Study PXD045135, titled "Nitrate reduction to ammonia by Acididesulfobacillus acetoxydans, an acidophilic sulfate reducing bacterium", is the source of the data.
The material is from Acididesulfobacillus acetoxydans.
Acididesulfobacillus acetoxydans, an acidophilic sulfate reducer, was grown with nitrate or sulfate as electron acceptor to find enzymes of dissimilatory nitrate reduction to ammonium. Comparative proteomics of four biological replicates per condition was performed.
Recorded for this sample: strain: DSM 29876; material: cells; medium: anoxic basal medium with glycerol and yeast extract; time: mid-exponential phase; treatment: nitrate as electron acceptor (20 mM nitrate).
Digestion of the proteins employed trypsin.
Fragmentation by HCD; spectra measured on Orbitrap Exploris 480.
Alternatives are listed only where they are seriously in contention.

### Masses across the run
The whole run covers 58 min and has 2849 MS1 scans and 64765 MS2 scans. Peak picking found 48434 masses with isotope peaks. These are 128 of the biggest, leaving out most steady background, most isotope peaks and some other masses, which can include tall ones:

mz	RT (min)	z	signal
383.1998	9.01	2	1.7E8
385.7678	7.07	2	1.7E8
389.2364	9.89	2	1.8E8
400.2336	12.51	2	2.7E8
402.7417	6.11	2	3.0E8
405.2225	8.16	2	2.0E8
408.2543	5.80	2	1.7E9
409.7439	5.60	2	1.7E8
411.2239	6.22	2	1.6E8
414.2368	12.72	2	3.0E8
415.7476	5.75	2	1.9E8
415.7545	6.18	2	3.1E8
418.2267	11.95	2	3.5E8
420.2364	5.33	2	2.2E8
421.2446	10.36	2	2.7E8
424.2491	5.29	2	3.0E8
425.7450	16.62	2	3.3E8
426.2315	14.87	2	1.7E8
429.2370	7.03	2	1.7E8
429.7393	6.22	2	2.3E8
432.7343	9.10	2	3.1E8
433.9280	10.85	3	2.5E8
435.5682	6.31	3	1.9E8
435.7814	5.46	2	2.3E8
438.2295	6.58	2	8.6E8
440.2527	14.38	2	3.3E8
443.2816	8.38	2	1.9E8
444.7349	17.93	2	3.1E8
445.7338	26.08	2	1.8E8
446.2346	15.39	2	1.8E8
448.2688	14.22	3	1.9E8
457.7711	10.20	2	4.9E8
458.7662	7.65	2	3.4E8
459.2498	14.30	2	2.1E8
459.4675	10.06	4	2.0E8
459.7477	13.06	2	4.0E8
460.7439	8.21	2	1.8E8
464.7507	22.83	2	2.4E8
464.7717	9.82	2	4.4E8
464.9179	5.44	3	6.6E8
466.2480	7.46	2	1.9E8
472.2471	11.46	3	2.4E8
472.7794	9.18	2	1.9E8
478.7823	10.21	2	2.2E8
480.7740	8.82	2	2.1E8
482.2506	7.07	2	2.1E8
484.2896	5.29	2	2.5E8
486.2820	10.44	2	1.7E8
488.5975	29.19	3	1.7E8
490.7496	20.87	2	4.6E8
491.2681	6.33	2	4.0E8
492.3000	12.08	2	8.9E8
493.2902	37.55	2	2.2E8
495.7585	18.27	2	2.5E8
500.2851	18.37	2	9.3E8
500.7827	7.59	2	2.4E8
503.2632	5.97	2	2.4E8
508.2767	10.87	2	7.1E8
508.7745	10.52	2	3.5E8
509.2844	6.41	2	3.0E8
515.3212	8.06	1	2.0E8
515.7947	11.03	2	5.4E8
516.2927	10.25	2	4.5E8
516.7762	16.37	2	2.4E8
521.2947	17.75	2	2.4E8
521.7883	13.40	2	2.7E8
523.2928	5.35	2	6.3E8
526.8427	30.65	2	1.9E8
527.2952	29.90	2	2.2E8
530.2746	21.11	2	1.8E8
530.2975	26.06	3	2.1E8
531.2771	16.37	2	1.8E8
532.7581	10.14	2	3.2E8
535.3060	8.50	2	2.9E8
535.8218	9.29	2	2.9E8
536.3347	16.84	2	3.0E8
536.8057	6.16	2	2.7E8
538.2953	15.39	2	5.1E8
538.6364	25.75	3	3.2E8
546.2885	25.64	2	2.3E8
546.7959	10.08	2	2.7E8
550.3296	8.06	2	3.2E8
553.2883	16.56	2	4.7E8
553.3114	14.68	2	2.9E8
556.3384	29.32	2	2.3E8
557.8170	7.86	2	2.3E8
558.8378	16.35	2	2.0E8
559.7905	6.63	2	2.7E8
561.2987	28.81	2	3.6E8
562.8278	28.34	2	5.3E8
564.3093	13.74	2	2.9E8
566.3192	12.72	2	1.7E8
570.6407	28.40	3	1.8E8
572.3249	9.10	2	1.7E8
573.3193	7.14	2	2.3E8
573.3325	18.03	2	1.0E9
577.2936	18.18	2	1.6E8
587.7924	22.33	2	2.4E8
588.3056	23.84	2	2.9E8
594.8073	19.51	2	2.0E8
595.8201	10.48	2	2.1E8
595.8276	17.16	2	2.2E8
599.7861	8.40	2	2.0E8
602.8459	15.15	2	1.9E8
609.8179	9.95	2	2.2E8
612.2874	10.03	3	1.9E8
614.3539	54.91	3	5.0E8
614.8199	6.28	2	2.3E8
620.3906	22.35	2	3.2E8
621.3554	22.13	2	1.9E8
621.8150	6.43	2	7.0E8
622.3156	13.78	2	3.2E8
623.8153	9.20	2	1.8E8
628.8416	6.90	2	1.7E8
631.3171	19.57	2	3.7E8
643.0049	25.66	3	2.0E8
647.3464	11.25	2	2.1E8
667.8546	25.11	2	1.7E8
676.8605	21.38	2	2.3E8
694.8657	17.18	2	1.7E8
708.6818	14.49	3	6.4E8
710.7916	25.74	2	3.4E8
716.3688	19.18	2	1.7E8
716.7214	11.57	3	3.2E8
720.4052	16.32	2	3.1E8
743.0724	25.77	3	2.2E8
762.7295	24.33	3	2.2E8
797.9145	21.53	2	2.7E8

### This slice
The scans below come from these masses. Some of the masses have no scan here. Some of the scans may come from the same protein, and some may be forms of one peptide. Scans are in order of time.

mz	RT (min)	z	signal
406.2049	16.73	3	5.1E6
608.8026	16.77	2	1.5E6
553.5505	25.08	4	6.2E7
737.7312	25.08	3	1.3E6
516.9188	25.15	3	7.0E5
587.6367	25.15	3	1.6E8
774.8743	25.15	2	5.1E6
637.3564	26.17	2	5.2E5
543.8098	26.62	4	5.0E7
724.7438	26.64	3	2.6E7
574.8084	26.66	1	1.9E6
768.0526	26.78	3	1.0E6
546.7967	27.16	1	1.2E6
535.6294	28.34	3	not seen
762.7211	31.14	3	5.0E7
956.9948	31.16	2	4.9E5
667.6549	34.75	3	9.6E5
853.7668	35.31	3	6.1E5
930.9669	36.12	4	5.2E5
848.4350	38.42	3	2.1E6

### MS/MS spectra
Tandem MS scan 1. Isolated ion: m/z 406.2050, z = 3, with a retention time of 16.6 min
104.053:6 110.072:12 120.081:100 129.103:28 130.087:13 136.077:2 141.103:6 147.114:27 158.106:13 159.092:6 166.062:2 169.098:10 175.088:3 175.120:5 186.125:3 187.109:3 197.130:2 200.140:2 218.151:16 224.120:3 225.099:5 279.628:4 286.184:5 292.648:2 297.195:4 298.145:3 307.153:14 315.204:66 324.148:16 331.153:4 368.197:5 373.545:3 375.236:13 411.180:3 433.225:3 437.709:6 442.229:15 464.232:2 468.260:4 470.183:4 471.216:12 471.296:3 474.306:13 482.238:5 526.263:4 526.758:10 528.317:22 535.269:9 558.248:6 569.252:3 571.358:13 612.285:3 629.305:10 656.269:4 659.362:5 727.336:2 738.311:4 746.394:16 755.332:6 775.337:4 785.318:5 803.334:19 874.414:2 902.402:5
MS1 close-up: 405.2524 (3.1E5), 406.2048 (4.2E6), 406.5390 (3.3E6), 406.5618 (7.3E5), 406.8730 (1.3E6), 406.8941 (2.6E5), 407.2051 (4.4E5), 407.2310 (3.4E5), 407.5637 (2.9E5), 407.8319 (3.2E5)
Proposed peptides: {"FWHSMGGVPAK": "99%"}
Assignments: [(104.053, "imm. M"), (110.072, "imm. H"), (120.081, "imm. F"), (129.103, "y1-H2O"), (130.087, "y1-NH3"), (141.103, "int. PA-CO"), (147.114, "y1"), (158.106, "y3(2+)"), (159.092, "imm. W"), (169.098, "int. PA"), (197.130, "int. VP"), (200.140, "y2-H2O"), (218.151, "y2"), (225.099, "int. HS"), (279.628, "b4(2+)"), (297.195, "y3-H2O"), (315.204, "y3"), (324.148, "int. WH"), (411.180, "int. WHS"), (433.225, "y9-H2O(2+)"), (442.229, "y9(2+)"), (471.216, "b3"), (471.296, "y5"), (526.263, "y10-H2O(2+)"), (526.758, "y10-NH3(2+)"), (528.317, "y6"), (535.269, "y10(2+)"), (558.248, "b4"), (659.362, "y7"), (746.394, "y8"), (775.337, "a7"), (785.318, "b7-H2O"), (803.334, "b7"), (902.402, "b8")]

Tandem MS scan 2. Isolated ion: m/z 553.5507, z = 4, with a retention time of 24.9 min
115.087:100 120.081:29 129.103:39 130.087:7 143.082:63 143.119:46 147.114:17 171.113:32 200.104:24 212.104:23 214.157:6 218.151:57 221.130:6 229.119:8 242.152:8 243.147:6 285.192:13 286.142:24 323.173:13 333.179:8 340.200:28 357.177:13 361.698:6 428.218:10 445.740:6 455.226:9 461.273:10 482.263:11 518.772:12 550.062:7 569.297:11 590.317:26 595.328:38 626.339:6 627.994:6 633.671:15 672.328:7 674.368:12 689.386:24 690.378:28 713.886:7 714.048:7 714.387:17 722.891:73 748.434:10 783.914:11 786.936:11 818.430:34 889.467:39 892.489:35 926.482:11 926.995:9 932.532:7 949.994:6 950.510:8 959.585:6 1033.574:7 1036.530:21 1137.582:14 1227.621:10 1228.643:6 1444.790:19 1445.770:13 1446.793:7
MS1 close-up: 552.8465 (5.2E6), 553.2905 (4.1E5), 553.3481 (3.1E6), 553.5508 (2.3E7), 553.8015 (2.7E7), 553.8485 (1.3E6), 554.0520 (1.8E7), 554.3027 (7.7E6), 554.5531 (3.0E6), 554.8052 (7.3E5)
Proposed peptides: {"AAGLDPNKPPLTFAEVEKDAK": "99%"}
Assignments: [(115.087, "a2"), (120.081, "imm. F"), (129.103, "y1-H2O"), (130.087, "y1-NH3"), (143.082, "b2"), (143.119, "int. GL-CO"), (147.114, "y1"), (171.113, "int. GL"), (200.104, "b3"), (212.104, "int. PN"), (218.151, "y2"), (229.119, "int. LD"), (242.152, "int. AGL"), (243.147, "int. NK"), (286.142, "int. GLD"), (333.179, "y3"), (340.200, "int. PNK"), (357.177, "int. AGLD"), (428.218, "b5"), (455.226, "int. DPNK"), (461.273, "y4"), (482.263, "y13(3+)"), (518.772, "y9(2+)"), (569.297, "y10(2+)"), (590.317, "y5"), (595.328, "y16(3+)"), (633.671, "y17(3+)"), (674.368, "y12(2+)"), (689.386, "y6"), (690.378, "y19(3+)"), (713.886, "y13-H2O(2+)"), (714.048, "y20(3+)"), (714.387, "y20(3+) 13C"), (722.891, "y13(2+)"), (786.936, "y14(2+)"), (818.430, "y7"), (889.467, "y8"), (892.489, "y16(2+)"), (949.994, "y17(2+)"), (1036.530, "y9"), (1137.582, "y10")]

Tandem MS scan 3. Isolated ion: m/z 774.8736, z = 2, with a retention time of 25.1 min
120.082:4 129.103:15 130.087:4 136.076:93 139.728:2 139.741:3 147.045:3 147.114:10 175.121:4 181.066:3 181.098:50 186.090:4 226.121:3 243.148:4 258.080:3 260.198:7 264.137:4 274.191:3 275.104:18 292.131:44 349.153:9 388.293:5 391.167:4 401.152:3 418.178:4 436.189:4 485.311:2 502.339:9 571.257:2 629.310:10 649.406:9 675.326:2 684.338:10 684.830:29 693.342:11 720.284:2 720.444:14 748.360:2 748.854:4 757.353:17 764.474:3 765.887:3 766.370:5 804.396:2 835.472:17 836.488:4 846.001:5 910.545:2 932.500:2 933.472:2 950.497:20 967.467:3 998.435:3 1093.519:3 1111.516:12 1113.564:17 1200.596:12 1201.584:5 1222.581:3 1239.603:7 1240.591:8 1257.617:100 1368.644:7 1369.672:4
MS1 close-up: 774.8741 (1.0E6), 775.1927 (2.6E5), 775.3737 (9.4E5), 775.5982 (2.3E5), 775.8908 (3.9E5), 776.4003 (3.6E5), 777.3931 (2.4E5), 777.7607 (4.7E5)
Proposed peptides: {"YQGSYDDAFNKLK": "99%"}
Assignments: [(120.082, "imm. F"), (129.103, "y1-H2O"), (130.087, "y1-NH3"), (136.076, "imm. Y"), (147.114, "y1"), (186.090, "int. QG"), (243.148, "int. NK"), (260.198, "y2"), (264.137, "a2"), (275.104, "b2-NH3"), (292.131, "b2"), (349.153, "b3"), (388.293, "y3"), (418.178, "b4-H2O"), (436.189, "b4"), (485.311, "y4-NH3"), (502.339, "y4"), (629.310, "y11(2+)"), (649.406, "y5"), (684.338, "y12-H2O(2+)"), (684.830, "y12-NH3(2+)"), (693.342, "y12(2+)"), (720.444, "y6"), (835.472, "y7"), (933.472, "y8-NH3"), (950.497, "y8"), (1113.564, "y9"), (1200.596, "y10"), (1239.603, "y11-H2O"), (1240.591, "y11-NH3"), (1257.617, "y11"), (1368.644, "y12-NH3")]

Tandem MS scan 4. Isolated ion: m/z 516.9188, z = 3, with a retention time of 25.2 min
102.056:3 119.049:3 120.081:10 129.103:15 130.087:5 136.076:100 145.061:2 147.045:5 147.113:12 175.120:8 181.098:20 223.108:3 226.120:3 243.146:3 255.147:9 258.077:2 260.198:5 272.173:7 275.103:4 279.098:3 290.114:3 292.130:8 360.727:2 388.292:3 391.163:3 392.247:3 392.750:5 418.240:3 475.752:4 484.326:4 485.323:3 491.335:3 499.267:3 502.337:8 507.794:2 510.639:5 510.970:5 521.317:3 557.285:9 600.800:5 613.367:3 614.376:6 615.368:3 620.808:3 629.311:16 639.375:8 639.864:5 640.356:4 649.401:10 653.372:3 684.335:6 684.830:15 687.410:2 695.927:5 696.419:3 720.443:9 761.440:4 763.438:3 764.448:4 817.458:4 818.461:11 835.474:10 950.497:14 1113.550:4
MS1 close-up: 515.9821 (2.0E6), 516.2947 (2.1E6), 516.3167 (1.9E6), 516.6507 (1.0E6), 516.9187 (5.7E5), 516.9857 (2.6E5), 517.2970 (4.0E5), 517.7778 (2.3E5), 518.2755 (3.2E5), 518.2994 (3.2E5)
The same neutral mass as scan 3, at another charge and at about the same time. The peaks in common include that scan's y2, y3, y4, y5, y6, y7, y8 and y11(2+).
Proposed peptides: {"YQGSYDDAFNKLK": "99%"}
Assignments: [(120.081, "imm. F"), (129.103, "y1-H2O"), (130.087, "y1-NH3"), (136.076, "imm. Y"), (145.061, "int. GS"), (147.113, "y1"), (243.146, "int. NK"), (260.198, "y2"), (275.103, "b2-NH3"), (279.098, "int. YD"), (292.130, "b2"), (360.727, "y6(2+)"), (388.292, "y3"), (418.240, "y7(2+)"), (475.752, "y8(2+)"), (484.326, "y4-H2O"), (502.337, "y4"), (557.285, "y9(2+)"), (600.800, "y10(2+)"), (629.311, "y11(2+)"), (649.401, "y5"), (684.335, "y12-H2O(2+)"), (684.830, "y12-NH3(2+)"), (720.443, "y6"), (817.458, "y7-H2O"), (835.474, "y7"), (950.497, "y8")]

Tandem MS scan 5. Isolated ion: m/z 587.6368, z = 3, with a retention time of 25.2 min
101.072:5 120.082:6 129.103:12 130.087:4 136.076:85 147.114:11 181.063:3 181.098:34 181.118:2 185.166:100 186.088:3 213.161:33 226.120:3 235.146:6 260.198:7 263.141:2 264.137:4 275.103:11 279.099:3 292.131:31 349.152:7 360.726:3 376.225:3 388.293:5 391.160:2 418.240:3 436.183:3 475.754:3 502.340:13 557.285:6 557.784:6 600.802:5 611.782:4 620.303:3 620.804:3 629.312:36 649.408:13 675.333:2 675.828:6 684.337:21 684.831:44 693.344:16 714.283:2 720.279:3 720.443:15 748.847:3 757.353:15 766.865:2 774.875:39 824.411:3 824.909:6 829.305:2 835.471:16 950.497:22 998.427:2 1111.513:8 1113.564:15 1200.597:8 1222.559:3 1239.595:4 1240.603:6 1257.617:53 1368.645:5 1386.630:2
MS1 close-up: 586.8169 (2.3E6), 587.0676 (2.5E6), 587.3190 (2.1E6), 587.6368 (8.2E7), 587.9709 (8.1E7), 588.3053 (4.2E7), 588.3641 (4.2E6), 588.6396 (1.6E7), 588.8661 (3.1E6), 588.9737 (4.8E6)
Compared with scan 4, the neutral mass is about 212.15 Da heavier. The two peak together, so the shorter may have broken off the longer in the ion source. The peaks in common include scan 4's y6(2+), y7, y7(2+), y8, y8(2+), y9(2+), y10(2+) and y11(2+).
Proposed peptides: {"LVYQGSYDDAFNKLK": "99%"}
Assignments: [(101.072, "imm. Q"), (120.082, "imm. F"), (129.103, "y1-H2O"), (130.087, "y1-NH3"), (136.076, "imm. Y"), (147.114, "y1"), (185.166, "a2"), (186.088, "int. QG"), (213.161, "b2"), (235.146, "int. VY-CO"), (260.198, "y2"), (263.141, "int. VY"), (264.137, "int. YQ-CO"), (279.099, "int. YD"), (292.131, "int. YQ"), (349.152, "int. YQG"), (360.726, "y6(2+)"), (376.225, "b3"), (388.293, "y3"), (418.240, "y7(2+)"), (436.183, "int. YQGS"), (475.754, "y8(2+)"), (502.340, "y4"), (557.285, "y9(2+)"), (557.784, "y9(2+) 13C"), (600.802, "y10(2+)"), (620.303, "y11-H2O(2+)"), (620.804, "y11-NH3(2+)"), (629.312, "y11(2+)"), (649.408, "y5"), (684.337, "y12-H2O(2+)"), (684.831, "y12-NH3(2+)"), (693.344, "y12(2+)"), (720.443, "y6"), (774.875, "y13(2+)"), (824.411, "y14(2+)"), (835.471, "y7"), (950.497, "y8"), (1113.564, "y9"), (1200.597, "y10"), (1239.595, "y11-H2O"), (1240.603, "y11-NH3"), (1257.617, "y11"), (1368.645, "y12-NH3")]

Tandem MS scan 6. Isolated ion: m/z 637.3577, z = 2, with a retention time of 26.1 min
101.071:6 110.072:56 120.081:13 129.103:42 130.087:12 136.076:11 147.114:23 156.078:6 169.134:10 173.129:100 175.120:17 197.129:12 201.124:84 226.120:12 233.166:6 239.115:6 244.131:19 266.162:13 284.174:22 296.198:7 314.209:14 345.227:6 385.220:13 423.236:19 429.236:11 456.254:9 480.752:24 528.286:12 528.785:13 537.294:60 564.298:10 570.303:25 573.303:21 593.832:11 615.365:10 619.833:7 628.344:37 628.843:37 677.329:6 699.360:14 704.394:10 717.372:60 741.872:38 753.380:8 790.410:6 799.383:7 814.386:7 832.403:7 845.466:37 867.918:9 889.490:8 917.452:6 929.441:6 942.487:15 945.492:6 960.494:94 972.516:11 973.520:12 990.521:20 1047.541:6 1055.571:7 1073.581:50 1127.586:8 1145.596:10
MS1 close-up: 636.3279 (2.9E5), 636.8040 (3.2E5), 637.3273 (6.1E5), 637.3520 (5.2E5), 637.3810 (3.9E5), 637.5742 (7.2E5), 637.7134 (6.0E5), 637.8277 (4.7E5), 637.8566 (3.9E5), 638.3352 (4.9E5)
Proposed peptides: {"SLIDKFNATHK": "90%"}
Assignments: [(110.072, "imm. H"), (120.081, "imm. F"), (129.103, "y1-H2O"), (130.087, "y1-NH3"), (147.114, "y1"), (173.129, "a2"), (201.124, "b2"), (239.115, "int. TH"), (244.131, "int. DK"), (266.162, "y2-H2O"), (284.174, "y2"), (296.198, "b3-H2O"), (314.209, "b3"), (385.220, "y3"), (423.236, "y7(2+)"), (429.236, "b4"), (456.254, "y4"), (480.752, "y8(2+)"), (528.286, "y9-H2O(2+)"), (528.785, "y9-NH3(2+)"), (537.294, "y9(2+)"), (564.298, "b10(2+)"), (570.303, "y5"), (593.832, "y10(2+)"), (628.344, "precursor-H2O(2+)"), (628.843, "precursor-NH3(2+)"), (699.360, "y6-H2O"), (704.394, "b6"), (717.372, "y6"), (845.466, "y7"), (889.490, "b8"), (942.487, "y8-H2O"), (960.494, "y8"), (972.516, "b9-H2O"), (973.520, "b9-H2O 13C"), (990.521, "b9"), (1055.571, "y9-H2O"), (1073.581, "y9"), (1127.586, "b10")]

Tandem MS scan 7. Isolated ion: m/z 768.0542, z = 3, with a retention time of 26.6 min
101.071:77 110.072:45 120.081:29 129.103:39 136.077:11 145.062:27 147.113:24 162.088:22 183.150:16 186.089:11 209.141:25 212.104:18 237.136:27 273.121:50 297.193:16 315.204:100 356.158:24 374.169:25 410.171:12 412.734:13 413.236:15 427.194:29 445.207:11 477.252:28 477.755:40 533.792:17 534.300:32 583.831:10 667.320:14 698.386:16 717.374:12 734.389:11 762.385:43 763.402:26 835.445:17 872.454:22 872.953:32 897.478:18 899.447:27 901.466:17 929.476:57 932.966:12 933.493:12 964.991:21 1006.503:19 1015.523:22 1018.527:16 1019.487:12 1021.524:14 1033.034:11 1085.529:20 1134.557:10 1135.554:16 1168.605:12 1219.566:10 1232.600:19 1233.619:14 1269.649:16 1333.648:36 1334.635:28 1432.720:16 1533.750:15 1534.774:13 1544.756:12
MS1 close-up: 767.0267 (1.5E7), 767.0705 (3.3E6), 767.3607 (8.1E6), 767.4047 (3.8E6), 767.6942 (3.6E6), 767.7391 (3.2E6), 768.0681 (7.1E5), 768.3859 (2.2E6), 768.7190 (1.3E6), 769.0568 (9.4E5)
Proposed peptides: {"SGQTAGGPITVTFWHSM(+15.99)GGVPAK": "99%"}
Assignments: [(101.071, "imm. Q"), (110.072, "imm. H"), (120.081, "imm. F"), (129.103, "y1-H2O"), (145.062, "b2"), (147.113, "y1"), (186.089, "int. GQ"), (212.104, "int. GGP"), (273.121, "b3"), (297.193, "y3-H2O"), (315.204, "y3"), (356.158, "b4-H2O"), (374.169, "b4"), (427.194, "b5-H2O"), (445.207, "b5"), (667.320, "y12(2+)"), (698.386, "y8-CH4SO"), (762.385, "y8"), (835.445, "y9-CH4SO"), (872.454, "y16(2+)"), (872.953, "y16(2+) 13C"), (897.478, "y18-CH4SO(2+)"), (899.447, "y9"), (929.476, "y18(2+)"), (964.991, "y19(2+)"), (1006.503, "y20-H2O(2+)"), (1015.523, "y20(2+)"), (1021.524, "y10-CH4SO"), (1085.529, "y10"), (1232.600, "y11"), (1269.649, "y12-CH4SO"), (1333.648, "y12"), (1432.720, "y13"), (1533.750, "y14")]

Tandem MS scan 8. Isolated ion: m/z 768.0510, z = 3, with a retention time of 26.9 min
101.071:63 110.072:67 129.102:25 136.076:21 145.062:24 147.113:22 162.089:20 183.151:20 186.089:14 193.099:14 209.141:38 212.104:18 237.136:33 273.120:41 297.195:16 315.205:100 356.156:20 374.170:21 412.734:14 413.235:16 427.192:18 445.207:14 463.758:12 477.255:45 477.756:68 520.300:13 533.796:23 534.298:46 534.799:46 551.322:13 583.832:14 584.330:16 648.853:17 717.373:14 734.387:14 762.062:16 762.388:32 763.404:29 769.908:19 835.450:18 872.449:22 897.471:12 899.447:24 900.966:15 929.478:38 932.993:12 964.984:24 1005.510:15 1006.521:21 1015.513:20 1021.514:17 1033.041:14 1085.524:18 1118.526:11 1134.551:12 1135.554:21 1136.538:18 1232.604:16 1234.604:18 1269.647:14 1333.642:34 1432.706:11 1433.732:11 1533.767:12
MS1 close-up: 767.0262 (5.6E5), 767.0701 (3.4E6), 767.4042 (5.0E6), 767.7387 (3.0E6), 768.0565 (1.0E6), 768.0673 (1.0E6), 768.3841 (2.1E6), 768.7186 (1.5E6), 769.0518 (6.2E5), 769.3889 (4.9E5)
The same precursor as scan 7 and at about the same time. The peaks in common include scan 7's y11, y12, y13, y14, y16(2+), y18(2+), y19(2+) and y20(2+).
Proposed peptides: {"SGQTAGGPITVTFWHSM(+15.99)GGVPAK": "99%"}
Assignments: [(101.071, "imm. Q"), (110.072, "imm. H"), (129.102, "y1-H2O"), (145.062, "b2"), (147.113, "y1"), (186.089, "int. GQ"), (212.104, "int. GGP"), (273.120, "b3"), (297.195, "y3-H2O"), (315.205, "y3"), (356.156, "b4-H2O"), (374.170, "b4"), (427.192, "b5-H2O"), (445.207, "b5"), (762.388, "y8"), (835.450, "y9-CH4SO"), (872.449, "y16(2+)"), (897.471, "y18-CH4SO(2+)"), (899.447, "y9"), (900.966, "y17(2+)"), (929.478, "y18(2+)"), (932.993, "y19-CH4SO(2+)"), (964.984, "y19(2+)"), (1006.521, "y20-H2O(2+)"), (1015.513, "y20(2+)"), (1085.524, "y10"), (1232.604, "y11"), (1269.647, "y12-CH4SO"), (1333.642, "y12"), (1432.706, "y13"), (1533.767, "y14")]
Probable second peptide in the scan: HVLHTVHELVEGNAPDYQIK/3 at m/z 767.07, with b2 237.136, y4 551.322, y6 763.404, y9 1005.510, y10 1134.551

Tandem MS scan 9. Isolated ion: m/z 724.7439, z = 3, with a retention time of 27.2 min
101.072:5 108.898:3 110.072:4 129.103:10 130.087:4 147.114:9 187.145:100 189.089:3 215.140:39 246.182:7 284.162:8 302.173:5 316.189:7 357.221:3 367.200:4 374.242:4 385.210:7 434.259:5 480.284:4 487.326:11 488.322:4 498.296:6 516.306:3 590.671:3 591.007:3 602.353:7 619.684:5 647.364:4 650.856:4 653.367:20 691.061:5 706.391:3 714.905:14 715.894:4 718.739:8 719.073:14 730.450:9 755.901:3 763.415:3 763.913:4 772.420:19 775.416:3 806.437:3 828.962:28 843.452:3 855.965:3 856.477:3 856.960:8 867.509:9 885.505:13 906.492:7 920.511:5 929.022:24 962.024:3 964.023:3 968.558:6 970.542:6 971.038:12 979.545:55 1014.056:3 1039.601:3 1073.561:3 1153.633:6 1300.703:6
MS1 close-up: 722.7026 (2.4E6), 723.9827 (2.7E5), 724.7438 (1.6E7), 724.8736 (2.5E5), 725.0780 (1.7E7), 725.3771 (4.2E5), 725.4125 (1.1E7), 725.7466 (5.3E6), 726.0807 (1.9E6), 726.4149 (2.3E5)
Proposed peptides: {"TLTSLIDKFNATHKDIQVK": "99%"}
Assignments: [(101.072, "imm. Q"), (110.072, "imm. H"), (129.103, "y1-H2O"), (130.087, "y1-NH3"), (147.114, "y1"), (187.145, "a2"), (189.089, "int. TS"), (215.140, "b2"), (246.182, "y2"), (284.162, "int. LTS-H2O"), (302.173, "int. LTS"), (316.189, "b3"), (374.242, "y3"), (385.210, "b4-H2O"), (434.259, "y7(2+)"), (487.326, "y4"), (498.296, "b5-H2O"), (516.306, "b5"), (602.353, "y5"), (619.684, "y16(3+)"), (650.856, "y11(2+)"), (653.367, "y17(3+)"), (691.061, "y18(3+)"), (706.391, "y12-NH3(2+)"), (714.905, "y12(2+)"), (718.739, "precursor-H2O(3+)"), (719.073, "precursor-NH3(3+)"), (730.450, "y6"), (763.415, "y13-H2O(2+)"), (763.913, "y13-NH3(2+)"), (772.420, "y13(2+)"), (828.962, "y14(2+)"), (843.452, "b15(2+)"), (867.509, "y7"), (885.505, "y15(2+)"), (920.511, "y16-NH3(2+)"), (929.022, "y16(2+)"), (964.023, "b17(2+)"), (968.558, "y8"), (970.542, "y17-H2O(2+)"), (971.038, "y17-NH3(2+)"), (979.545, "y17(2+)"), (1039.601, "y9"), (1153.633, "y10"), (1300.703, "y11")]

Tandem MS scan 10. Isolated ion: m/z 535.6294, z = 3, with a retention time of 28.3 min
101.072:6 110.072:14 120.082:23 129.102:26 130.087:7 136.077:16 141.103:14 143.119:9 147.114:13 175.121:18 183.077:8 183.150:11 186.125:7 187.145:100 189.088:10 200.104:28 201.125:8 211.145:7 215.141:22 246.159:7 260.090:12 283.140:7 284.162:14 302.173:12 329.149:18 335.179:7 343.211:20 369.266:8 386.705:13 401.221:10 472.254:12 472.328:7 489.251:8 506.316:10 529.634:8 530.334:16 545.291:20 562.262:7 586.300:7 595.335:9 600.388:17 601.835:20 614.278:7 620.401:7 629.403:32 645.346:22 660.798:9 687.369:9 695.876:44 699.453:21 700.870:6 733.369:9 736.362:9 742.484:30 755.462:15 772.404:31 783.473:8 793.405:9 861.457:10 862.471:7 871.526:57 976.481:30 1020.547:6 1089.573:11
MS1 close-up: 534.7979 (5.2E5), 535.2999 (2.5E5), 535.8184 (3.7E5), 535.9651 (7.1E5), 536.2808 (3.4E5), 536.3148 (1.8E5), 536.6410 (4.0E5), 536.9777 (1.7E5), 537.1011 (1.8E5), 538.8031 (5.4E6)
Relative to scan 9, the neutral mass is about 567.34 Da lighter. Shared peaks include that scan's b2 and y1. Shifted by that mass, divided by the ion's charge: that scan's y8 to 401.221 (y3 here), y9 to 472.254 (y4 here), y10 to 586.300 (y5 here), y11 to 733.369 (y6 here), y14(2+) to 545.291 (y9(2+) here).
Proposed peptides: {"TLTSLIDKFNATH(+15.99)K": "75%"}
Assignments: [(110.072, "imm. H"), (120.082, "imm. F"), (129.102, "y1-H2O"), (130.087, "y1-NH3"), (147.114, "y1"), (187.145, "a2"), (215.141, "b2"), (283.140, "y2-NH3"), (284.162, "int. LTS-H2O"), (302.173, "int. LTS"), (401.221, "y3"), (472.254, "y4"), (529.634, "precursor-H2O(3+)"), (545.291, "y9(2+)"), (586.300, "y5"), (601.835, "y10(2+)"), (645.346, "y11(2+)"), (687.369, "y12-NH3(2+)"), (695.876, "y12(2+)"), (733.369, "y6"), (861.457, "y7"), (976.481, "y8"), (1089.573, "y9")]

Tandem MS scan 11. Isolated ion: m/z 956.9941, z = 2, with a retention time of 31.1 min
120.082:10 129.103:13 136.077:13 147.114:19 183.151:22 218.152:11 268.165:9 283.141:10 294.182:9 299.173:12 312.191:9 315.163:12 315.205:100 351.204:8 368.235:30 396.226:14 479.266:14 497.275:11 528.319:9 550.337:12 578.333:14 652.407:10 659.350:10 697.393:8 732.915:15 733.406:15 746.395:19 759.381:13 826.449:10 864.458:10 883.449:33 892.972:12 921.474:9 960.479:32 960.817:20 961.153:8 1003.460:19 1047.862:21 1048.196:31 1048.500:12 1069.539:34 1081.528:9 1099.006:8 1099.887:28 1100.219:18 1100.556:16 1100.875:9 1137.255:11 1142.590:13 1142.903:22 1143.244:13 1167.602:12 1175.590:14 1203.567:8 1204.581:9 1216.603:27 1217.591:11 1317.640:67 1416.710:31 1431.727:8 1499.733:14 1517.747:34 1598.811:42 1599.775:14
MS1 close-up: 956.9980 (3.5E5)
Compared with scan 1, the neutral mass is about 696.38 Da heavier. Shared peaks include that scan's y1, y2, y3, y6, y7 and y8. Moved by the same mass: that scan's b3 to 1167.602 (b11 here), b7 to 1499.733 (b15 here), b8 to 1598.811 (b16 here).
Proposed peptides: {"AGGPITVTFWHSMGGVPAK": "99%"}
Assignments: [(120.082, "imm. F"), (129.103, "y1-H2O"), (147.114, "y1"), (218.152, "y2"), (268.165, "int. GPI"), (283.141, "b4"), (294.182, "int. PIT-H2O"), (312.191, "int. PIT"), (315.205, "y3"), (368.235, "a5"), (396.226, "b5"), (479.266, "b6-H2O"), (497.275, "b6"), (528.319, "y6"), (578.333, "b7-H2O"), (659.350, "y7"), (697.393, "b8"), (746.395, "y8"), (759.381, "y14(2+)"), (826.449, "b9-H2O"), (864.458, "y16(2+)"), (883.449, "y9"), (892.972, "y17(2+)"), (921.474, "y18(2+)"), (1069.539, "y10"), (1167.602, "b11"), (1216.603, "y11"), (1317.640, "y12"), (1416.710, "y13"), (1499.733, "b15"), (1517.747, "y14"), (1598.811, "b16")]

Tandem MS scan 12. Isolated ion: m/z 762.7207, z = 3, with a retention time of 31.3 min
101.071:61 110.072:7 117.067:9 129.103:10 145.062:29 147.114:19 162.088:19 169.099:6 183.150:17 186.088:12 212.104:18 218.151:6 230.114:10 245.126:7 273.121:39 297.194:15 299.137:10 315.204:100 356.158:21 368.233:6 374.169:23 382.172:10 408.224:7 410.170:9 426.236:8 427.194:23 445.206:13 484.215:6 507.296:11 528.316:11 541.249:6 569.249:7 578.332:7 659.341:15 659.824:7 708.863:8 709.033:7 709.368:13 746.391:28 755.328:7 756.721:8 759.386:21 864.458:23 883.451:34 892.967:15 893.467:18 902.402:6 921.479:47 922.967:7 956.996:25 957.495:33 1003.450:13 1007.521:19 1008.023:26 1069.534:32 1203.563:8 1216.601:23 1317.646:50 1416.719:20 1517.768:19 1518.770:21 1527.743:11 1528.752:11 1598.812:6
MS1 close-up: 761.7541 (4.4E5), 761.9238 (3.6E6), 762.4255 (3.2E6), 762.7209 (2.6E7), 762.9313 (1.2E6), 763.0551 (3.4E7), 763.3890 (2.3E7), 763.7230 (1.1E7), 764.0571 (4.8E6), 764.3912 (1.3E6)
Compared with scan 8, the neutral mass is about 15.99 Da lighter. The peaks in common include scan 8's b2, b3, b4, b5, y1 and y3. Shifted by that mass: scan 8's y8 to 746.391, y9 to 883.451, y10 to 1069.534, y11 to 1216.601, y12 to 1317.646.
Proposed peptides: {"SGQTAGGPITVTFWHSMGGVPAK": "99%"}
Assignments: [(101.071, "imm. Q"), (110.072, "imm. H"), (117.067, "a2"), (129.103, "y1-H2O"), (145.062, "b2"), (147.114, "y1"), (169.099, "int. PA"), (186.088, "int. GQ"), (212.104, "int. GGP"), (218.151, "y2"), (230.114, "int. QT"), (245.126, "a3"), (273.121, "b3"), (297.194, "y3-H2O"), (315.204, "y3"), (356.158, "b4-H2O"), (374.169, "b4"), (427.194, "b5-H2O"), (445.206, "b5"), (484.215, "b6-H2O"), (528.316, "y6"), (708.863, "y13(2+)"), (709.368, "y13(2+) 13C"), (746.391, "y8"), (756.721, "precursor-H2O(3+)"), (759.386, "y14(2+)"), (864.458, "y16(2+)"), (883.451, "y9"), (892.967, "y17(2+)"), (893.467, "y17(2+) 13C"), (921.479, "y18(2+)"), (956.996, "y19(2+)"), (957.495, "y19(2+) 13C"), (1007.521, "y20(2+)"), (1008.023, "y20(2+) 13C"), (1069.534, "y10"), (1216.601, "y11"), (1317.646, "y12"), (1416.719, "y13"), (1517.768, "y14"), (1518.770, "y14 13C")]

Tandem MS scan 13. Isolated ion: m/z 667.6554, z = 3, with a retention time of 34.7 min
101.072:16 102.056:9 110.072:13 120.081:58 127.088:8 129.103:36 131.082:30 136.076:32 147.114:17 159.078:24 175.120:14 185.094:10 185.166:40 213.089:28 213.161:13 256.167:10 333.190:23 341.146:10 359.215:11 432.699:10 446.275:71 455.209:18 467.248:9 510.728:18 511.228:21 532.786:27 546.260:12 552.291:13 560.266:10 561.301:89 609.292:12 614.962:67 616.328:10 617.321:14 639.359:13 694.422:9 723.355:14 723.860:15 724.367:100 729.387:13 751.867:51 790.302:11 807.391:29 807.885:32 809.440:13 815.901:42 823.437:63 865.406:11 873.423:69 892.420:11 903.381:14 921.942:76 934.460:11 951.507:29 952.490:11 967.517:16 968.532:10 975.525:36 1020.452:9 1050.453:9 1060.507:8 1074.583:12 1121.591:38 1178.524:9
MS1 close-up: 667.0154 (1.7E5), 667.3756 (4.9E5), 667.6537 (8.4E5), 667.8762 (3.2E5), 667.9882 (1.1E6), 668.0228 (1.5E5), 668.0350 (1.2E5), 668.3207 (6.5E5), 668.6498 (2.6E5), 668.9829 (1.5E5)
Proposed peptides: {"ASPDQGPDLFQVYDIGTR with a sodium ion in place of a proton (+21.982 Da) (unlocalised)": "90%"}
Assignments: [(101.072, "imm. Q"), (120.081, "imm. F"), (131.082, "a2"), (136.076, "imm. Y"), (159.078, "b2"), (175.120, "y1"), (185.094, "int. SP"), (213.089, "int. PD"), (333.190, "y3"), (341.146, "int. PDQ"), (446.275, "y4"), (467.248, "y8-H2O(2+)"), (561.301, "y5"), (614.962, "y16(3+)"), (723.355, "y12(2+)"), (723.860, "y12(2+) 13C"), (724.367, "y6"), (751.867, "y13(2+)"), (790.302, "b8"), (807.391, "y14-NH3(2+)"), (815.901, "y14(2+)"), (823.437, "y7"), (873.423, "y15(2+)"), (903.381, "b9"), (921.942, "y16(2+)"), (934.460, "y8-NH3"), (1050.453, "b10"), (1178.524, "b11")]

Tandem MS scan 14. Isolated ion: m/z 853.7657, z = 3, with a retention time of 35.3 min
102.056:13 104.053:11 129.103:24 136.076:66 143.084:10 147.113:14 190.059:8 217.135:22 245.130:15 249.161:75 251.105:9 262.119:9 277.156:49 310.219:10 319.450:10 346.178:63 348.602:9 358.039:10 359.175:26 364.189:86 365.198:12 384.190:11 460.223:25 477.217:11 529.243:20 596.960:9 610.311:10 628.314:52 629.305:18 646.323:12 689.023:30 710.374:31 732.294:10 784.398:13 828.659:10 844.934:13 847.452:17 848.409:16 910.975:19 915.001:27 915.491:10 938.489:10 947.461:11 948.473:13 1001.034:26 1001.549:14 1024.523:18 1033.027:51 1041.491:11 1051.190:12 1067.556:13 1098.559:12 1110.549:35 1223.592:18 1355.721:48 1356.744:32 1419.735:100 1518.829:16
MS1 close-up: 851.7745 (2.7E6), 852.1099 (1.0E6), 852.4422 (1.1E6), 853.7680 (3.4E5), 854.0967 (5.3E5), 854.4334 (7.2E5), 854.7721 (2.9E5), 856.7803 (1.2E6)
Proposed peptides: {"LYSMPFNTSVPVLYYNKTM(+15.99)FK": "99%"}
Assignments: [(104.053, "imm. M"), (129.103, "y1-H2O"), (136.076, "imm. Y"), (147.113, "y1"), (217.135, "int. PF-CO"), (245.130, "int. PF"), (249.161, "a2"), (251.105, "int. YS"), (262.119, "int. FN"), (277.156, "b2"), (346.178, "b3-H2O"), (359.175, "int. PFN"), (364.189, "b3"), (384.190, "y6-NH3(2+)"), (460.223, "int. PFNT"), (477.217, "b4-H2O"), (646.323, "int. PFNTSV"), (710.374, "y11(2+)"), (784.398, "y6"), (844.934, "y14-H2O(2+)"), (910.975, "y15(2+)"), (947.461, "y7"), (948.473, "y7 13C"), (1001.034, "y17-CH4SO(2+)"), (1024.523, "y17-NH3(2+)"), (1033.027, "y17(2+)"), (1041.491, "b9"), (1098.559, "y18(2+)"), (1110.549, "y8"), (1223.592, "y9"), (1419.735, "y11"), (1518.829, "y12")]

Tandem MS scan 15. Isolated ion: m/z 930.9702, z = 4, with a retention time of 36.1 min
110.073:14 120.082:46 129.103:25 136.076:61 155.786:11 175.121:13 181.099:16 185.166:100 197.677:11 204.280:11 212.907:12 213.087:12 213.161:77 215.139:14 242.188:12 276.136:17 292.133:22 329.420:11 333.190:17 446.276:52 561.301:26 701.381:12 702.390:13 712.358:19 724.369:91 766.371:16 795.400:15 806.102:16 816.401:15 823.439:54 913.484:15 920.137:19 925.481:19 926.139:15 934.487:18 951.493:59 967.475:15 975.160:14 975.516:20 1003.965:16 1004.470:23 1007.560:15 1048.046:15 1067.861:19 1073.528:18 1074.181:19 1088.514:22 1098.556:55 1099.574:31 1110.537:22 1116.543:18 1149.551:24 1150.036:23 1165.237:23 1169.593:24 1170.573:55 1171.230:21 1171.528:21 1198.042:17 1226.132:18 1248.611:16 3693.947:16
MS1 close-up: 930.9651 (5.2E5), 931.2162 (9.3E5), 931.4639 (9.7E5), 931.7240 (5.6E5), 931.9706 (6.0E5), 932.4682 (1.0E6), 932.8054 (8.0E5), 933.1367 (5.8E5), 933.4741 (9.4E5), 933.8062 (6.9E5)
Compared with scan 13, this peptide measures about 1719.91 Da heavier. Shared peaks include that scan's y1, y3, y4, y6 and y7.
Proposed peptides: {"LVYQGSYDDAFNKLKASPDQGPDLFQVYDIGTR": "90%"}
Assignments: [(120.082, "imm. F"), (136.076, "imm. Y"), (175.121, "y1"), (185.166, "a2"), (213.087, "int. PD"), (213.161, "b2"), (242.188, "int. KL"), (276.136, "int. FQ"), (292.133, "int. YQ"), (333.190, "y3"), (446.276, "y4"), (561.301, "b5"), (712.358, "y12(2+)"), (724.369, "y6"), (823.439, "y7"), (951.493, "y8"), (1098.556, "y9"), (1149.551, "b21(2+)")]

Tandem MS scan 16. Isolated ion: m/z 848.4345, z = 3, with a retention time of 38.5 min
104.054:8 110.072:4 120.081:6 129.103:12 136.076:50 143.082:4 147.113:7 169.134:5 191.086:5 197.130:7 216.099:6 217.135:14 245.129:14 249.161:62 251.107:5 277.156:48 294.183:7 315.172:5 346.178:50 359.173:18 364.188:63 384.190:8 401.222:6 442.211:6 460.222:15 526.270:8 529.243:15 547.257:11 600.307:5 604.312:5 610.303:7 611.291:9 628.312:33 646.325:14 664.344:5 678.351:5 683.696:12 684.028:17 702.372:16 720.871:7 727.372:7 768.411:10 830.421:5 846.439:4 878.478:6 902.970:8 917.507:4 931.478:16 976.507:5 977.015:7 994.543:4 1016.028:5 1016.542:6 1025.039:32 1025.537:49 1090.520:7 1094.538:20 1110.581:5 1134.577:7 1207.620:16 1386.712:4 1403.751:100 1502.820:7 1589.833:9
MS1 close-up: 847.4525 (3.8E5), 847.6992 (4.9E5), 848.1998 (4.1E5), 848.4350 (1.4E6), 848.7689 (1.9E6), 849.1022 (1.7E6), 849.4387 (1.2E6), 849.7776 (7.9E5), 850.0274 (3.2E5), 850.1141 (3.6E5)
Relative to scan 14, this peptide measures about 15.99 Da lighter. Recurring here: scan 14's b2, b3 and y1. Shifted by that mass: scan 14's y6 to 768.411, y7 to 931.478, y8 to 1094.538, y9 to 1207.620, y11 to 1403.751.
Proposed peptides: {"LYSMPFNTSVPVLYYNKTMFK": "99%"}
Assignments: [(104.054, "imm. M"), (120.081, "imm. F"), (129.103, "y1-H2O"), (136.076, "imm. Y"), (147.113, "y1"), (169.134, "int. VP-CO"), (197.130, "int. VP"), (216.099, "int. NT"), (217.135, "int. PF-CO"), (245.129, "int. PF"), (249.161, "a2"), (277.156, "b2"), (294.183, "y2"), (346.178, "b3-H2O"), (359.173, "int. PFN"), (364.188, "b3"), (460.222, "int. PFNT"), (526.270, "y4"), (547.257, "int. PFNTS"), (604.312, "y9(2+)"), (646.325, "int. PFNTSV"), (702.372, "y11(2+)"), (727.372, "y18(3+)"), (768.411, "y6"), (902.970, "y15(2+)"), (931.478, "y7"), (976.507, "y16(2+)"), (977.015, "y16(2+) 13C"), (1016.028, "y17-H2O(2+)"), (1025.039, "y17(2+)"), (1025.537, "y17(2+) 13C"), (1094.538, "y8"), (1207.620, "y9"), (1386.712, "y11-NH3"), (1403.751, "y11"), (1502.820, "y12"), (1589.833, "y13")]

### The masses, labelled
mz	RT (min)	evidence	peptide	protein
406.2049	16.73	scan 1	FWHSMGGVPAK	Bacterial extracellular solute-binding protein (A0A8S0XVX2)
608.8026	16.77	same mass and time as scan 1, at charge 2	FWHSMGGVPAK	Bacterial extracellular solute-binding protein (A0A8S0XVX2)
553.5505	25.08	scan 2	AAGLDPNKPPLTFAEVEKDAK	Bacterial extracellular solute-binding protein (A0A8S0XVX2)
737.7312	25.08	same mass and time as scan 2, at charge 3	AAGLDPNKPPLTFAEVEKDAK	Bacterial extracellular solute-binding protein (A0A8S0XVX2)
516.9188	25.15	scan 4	YQGSYDDAFNKLK	Bacterial extracellular solute-binding protein (A0A8S0XVX2)
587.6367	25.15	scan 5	LVYQGSYDDAFNKLK	Bacterial extracellular solute-binding protein (A0A8S0XVX2)
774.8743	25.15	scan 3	YQGSYDDAFNKLK	Bacterial extracellular solute-binding protein (A0A8S0XVX2)
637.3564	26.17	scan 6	SLIDKFNATHK	Bacterial extracellular solute-binding protein (A0A8S0XVX2)
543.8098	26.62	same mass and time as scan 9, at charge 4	TLTSLIDKFNATHKDIQVK	Bacterial extracellular solute-binding protein (A0A8S0XVX2)
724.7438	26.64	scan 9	TLTSLIDKFNATHKDIQVK	Bacterial extracellular solute-binding protein (A0A8S0XVX2)
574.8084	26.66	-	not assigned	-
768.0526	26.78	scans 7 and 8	SGQTAGGPITVTFWHSM(+15.99)GGVPAK	Bacterial extracellular solute-binding protein (A0A8S0XVX2)
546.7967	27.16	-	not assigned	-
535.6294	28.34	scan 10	TLTSLIDKFNATH(+15.99)K (uncertain)	Bacterial extracellular solute-binding protein (A0A8S0XVX2), if the peptide is right
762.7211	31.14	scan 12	SGQTAGGPITVTFWHSMGGVPAK	Bacterial extracellular solute-binding protein (A0A8S0XVX2)
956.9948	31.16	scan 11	AGGPITVTFWHSMGGVPAK	Bacterial extracellular solute-binding protein (A0A8S0XVX2)
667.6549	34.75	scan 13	ASPDQGPDLFQVYDIGTR, carrying a sodium ion in place of a proton (+21.982 Da) at an undetermined site	Bacterial extracellular solute-binding protein (A0A8S0XVX2)
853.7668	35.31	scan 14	LYSMPFNTSVPVLYYNKTM(+15.99)FK	Bacterial extracellular solute-binding protein (A0A8S0XVX2)
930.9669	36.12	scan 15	LVYQGSYDDAFNKLKASPDQGPDLFQVYDIGTR	Bacterial extracellular solute-binding protein (A0A8S0XVX2)
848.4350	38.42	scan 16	LYSMPFNTSVPVLYYNKTMFK	Bacterial extracellular solute-binding protein (A0A8S0XVX2)

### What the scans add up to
- Scans 1, 2, 3, 4, 5, 6, 7, 8, 9, 11, 12, 13, 14, 15 and 16: 11 peptides of Bacterial extracellular solute-binding protein (DEACI_1310, A0A8S0XVX2). These scans cover residues 31-105 and 144-185 of its 450 residues. Scan 10 may belong here too.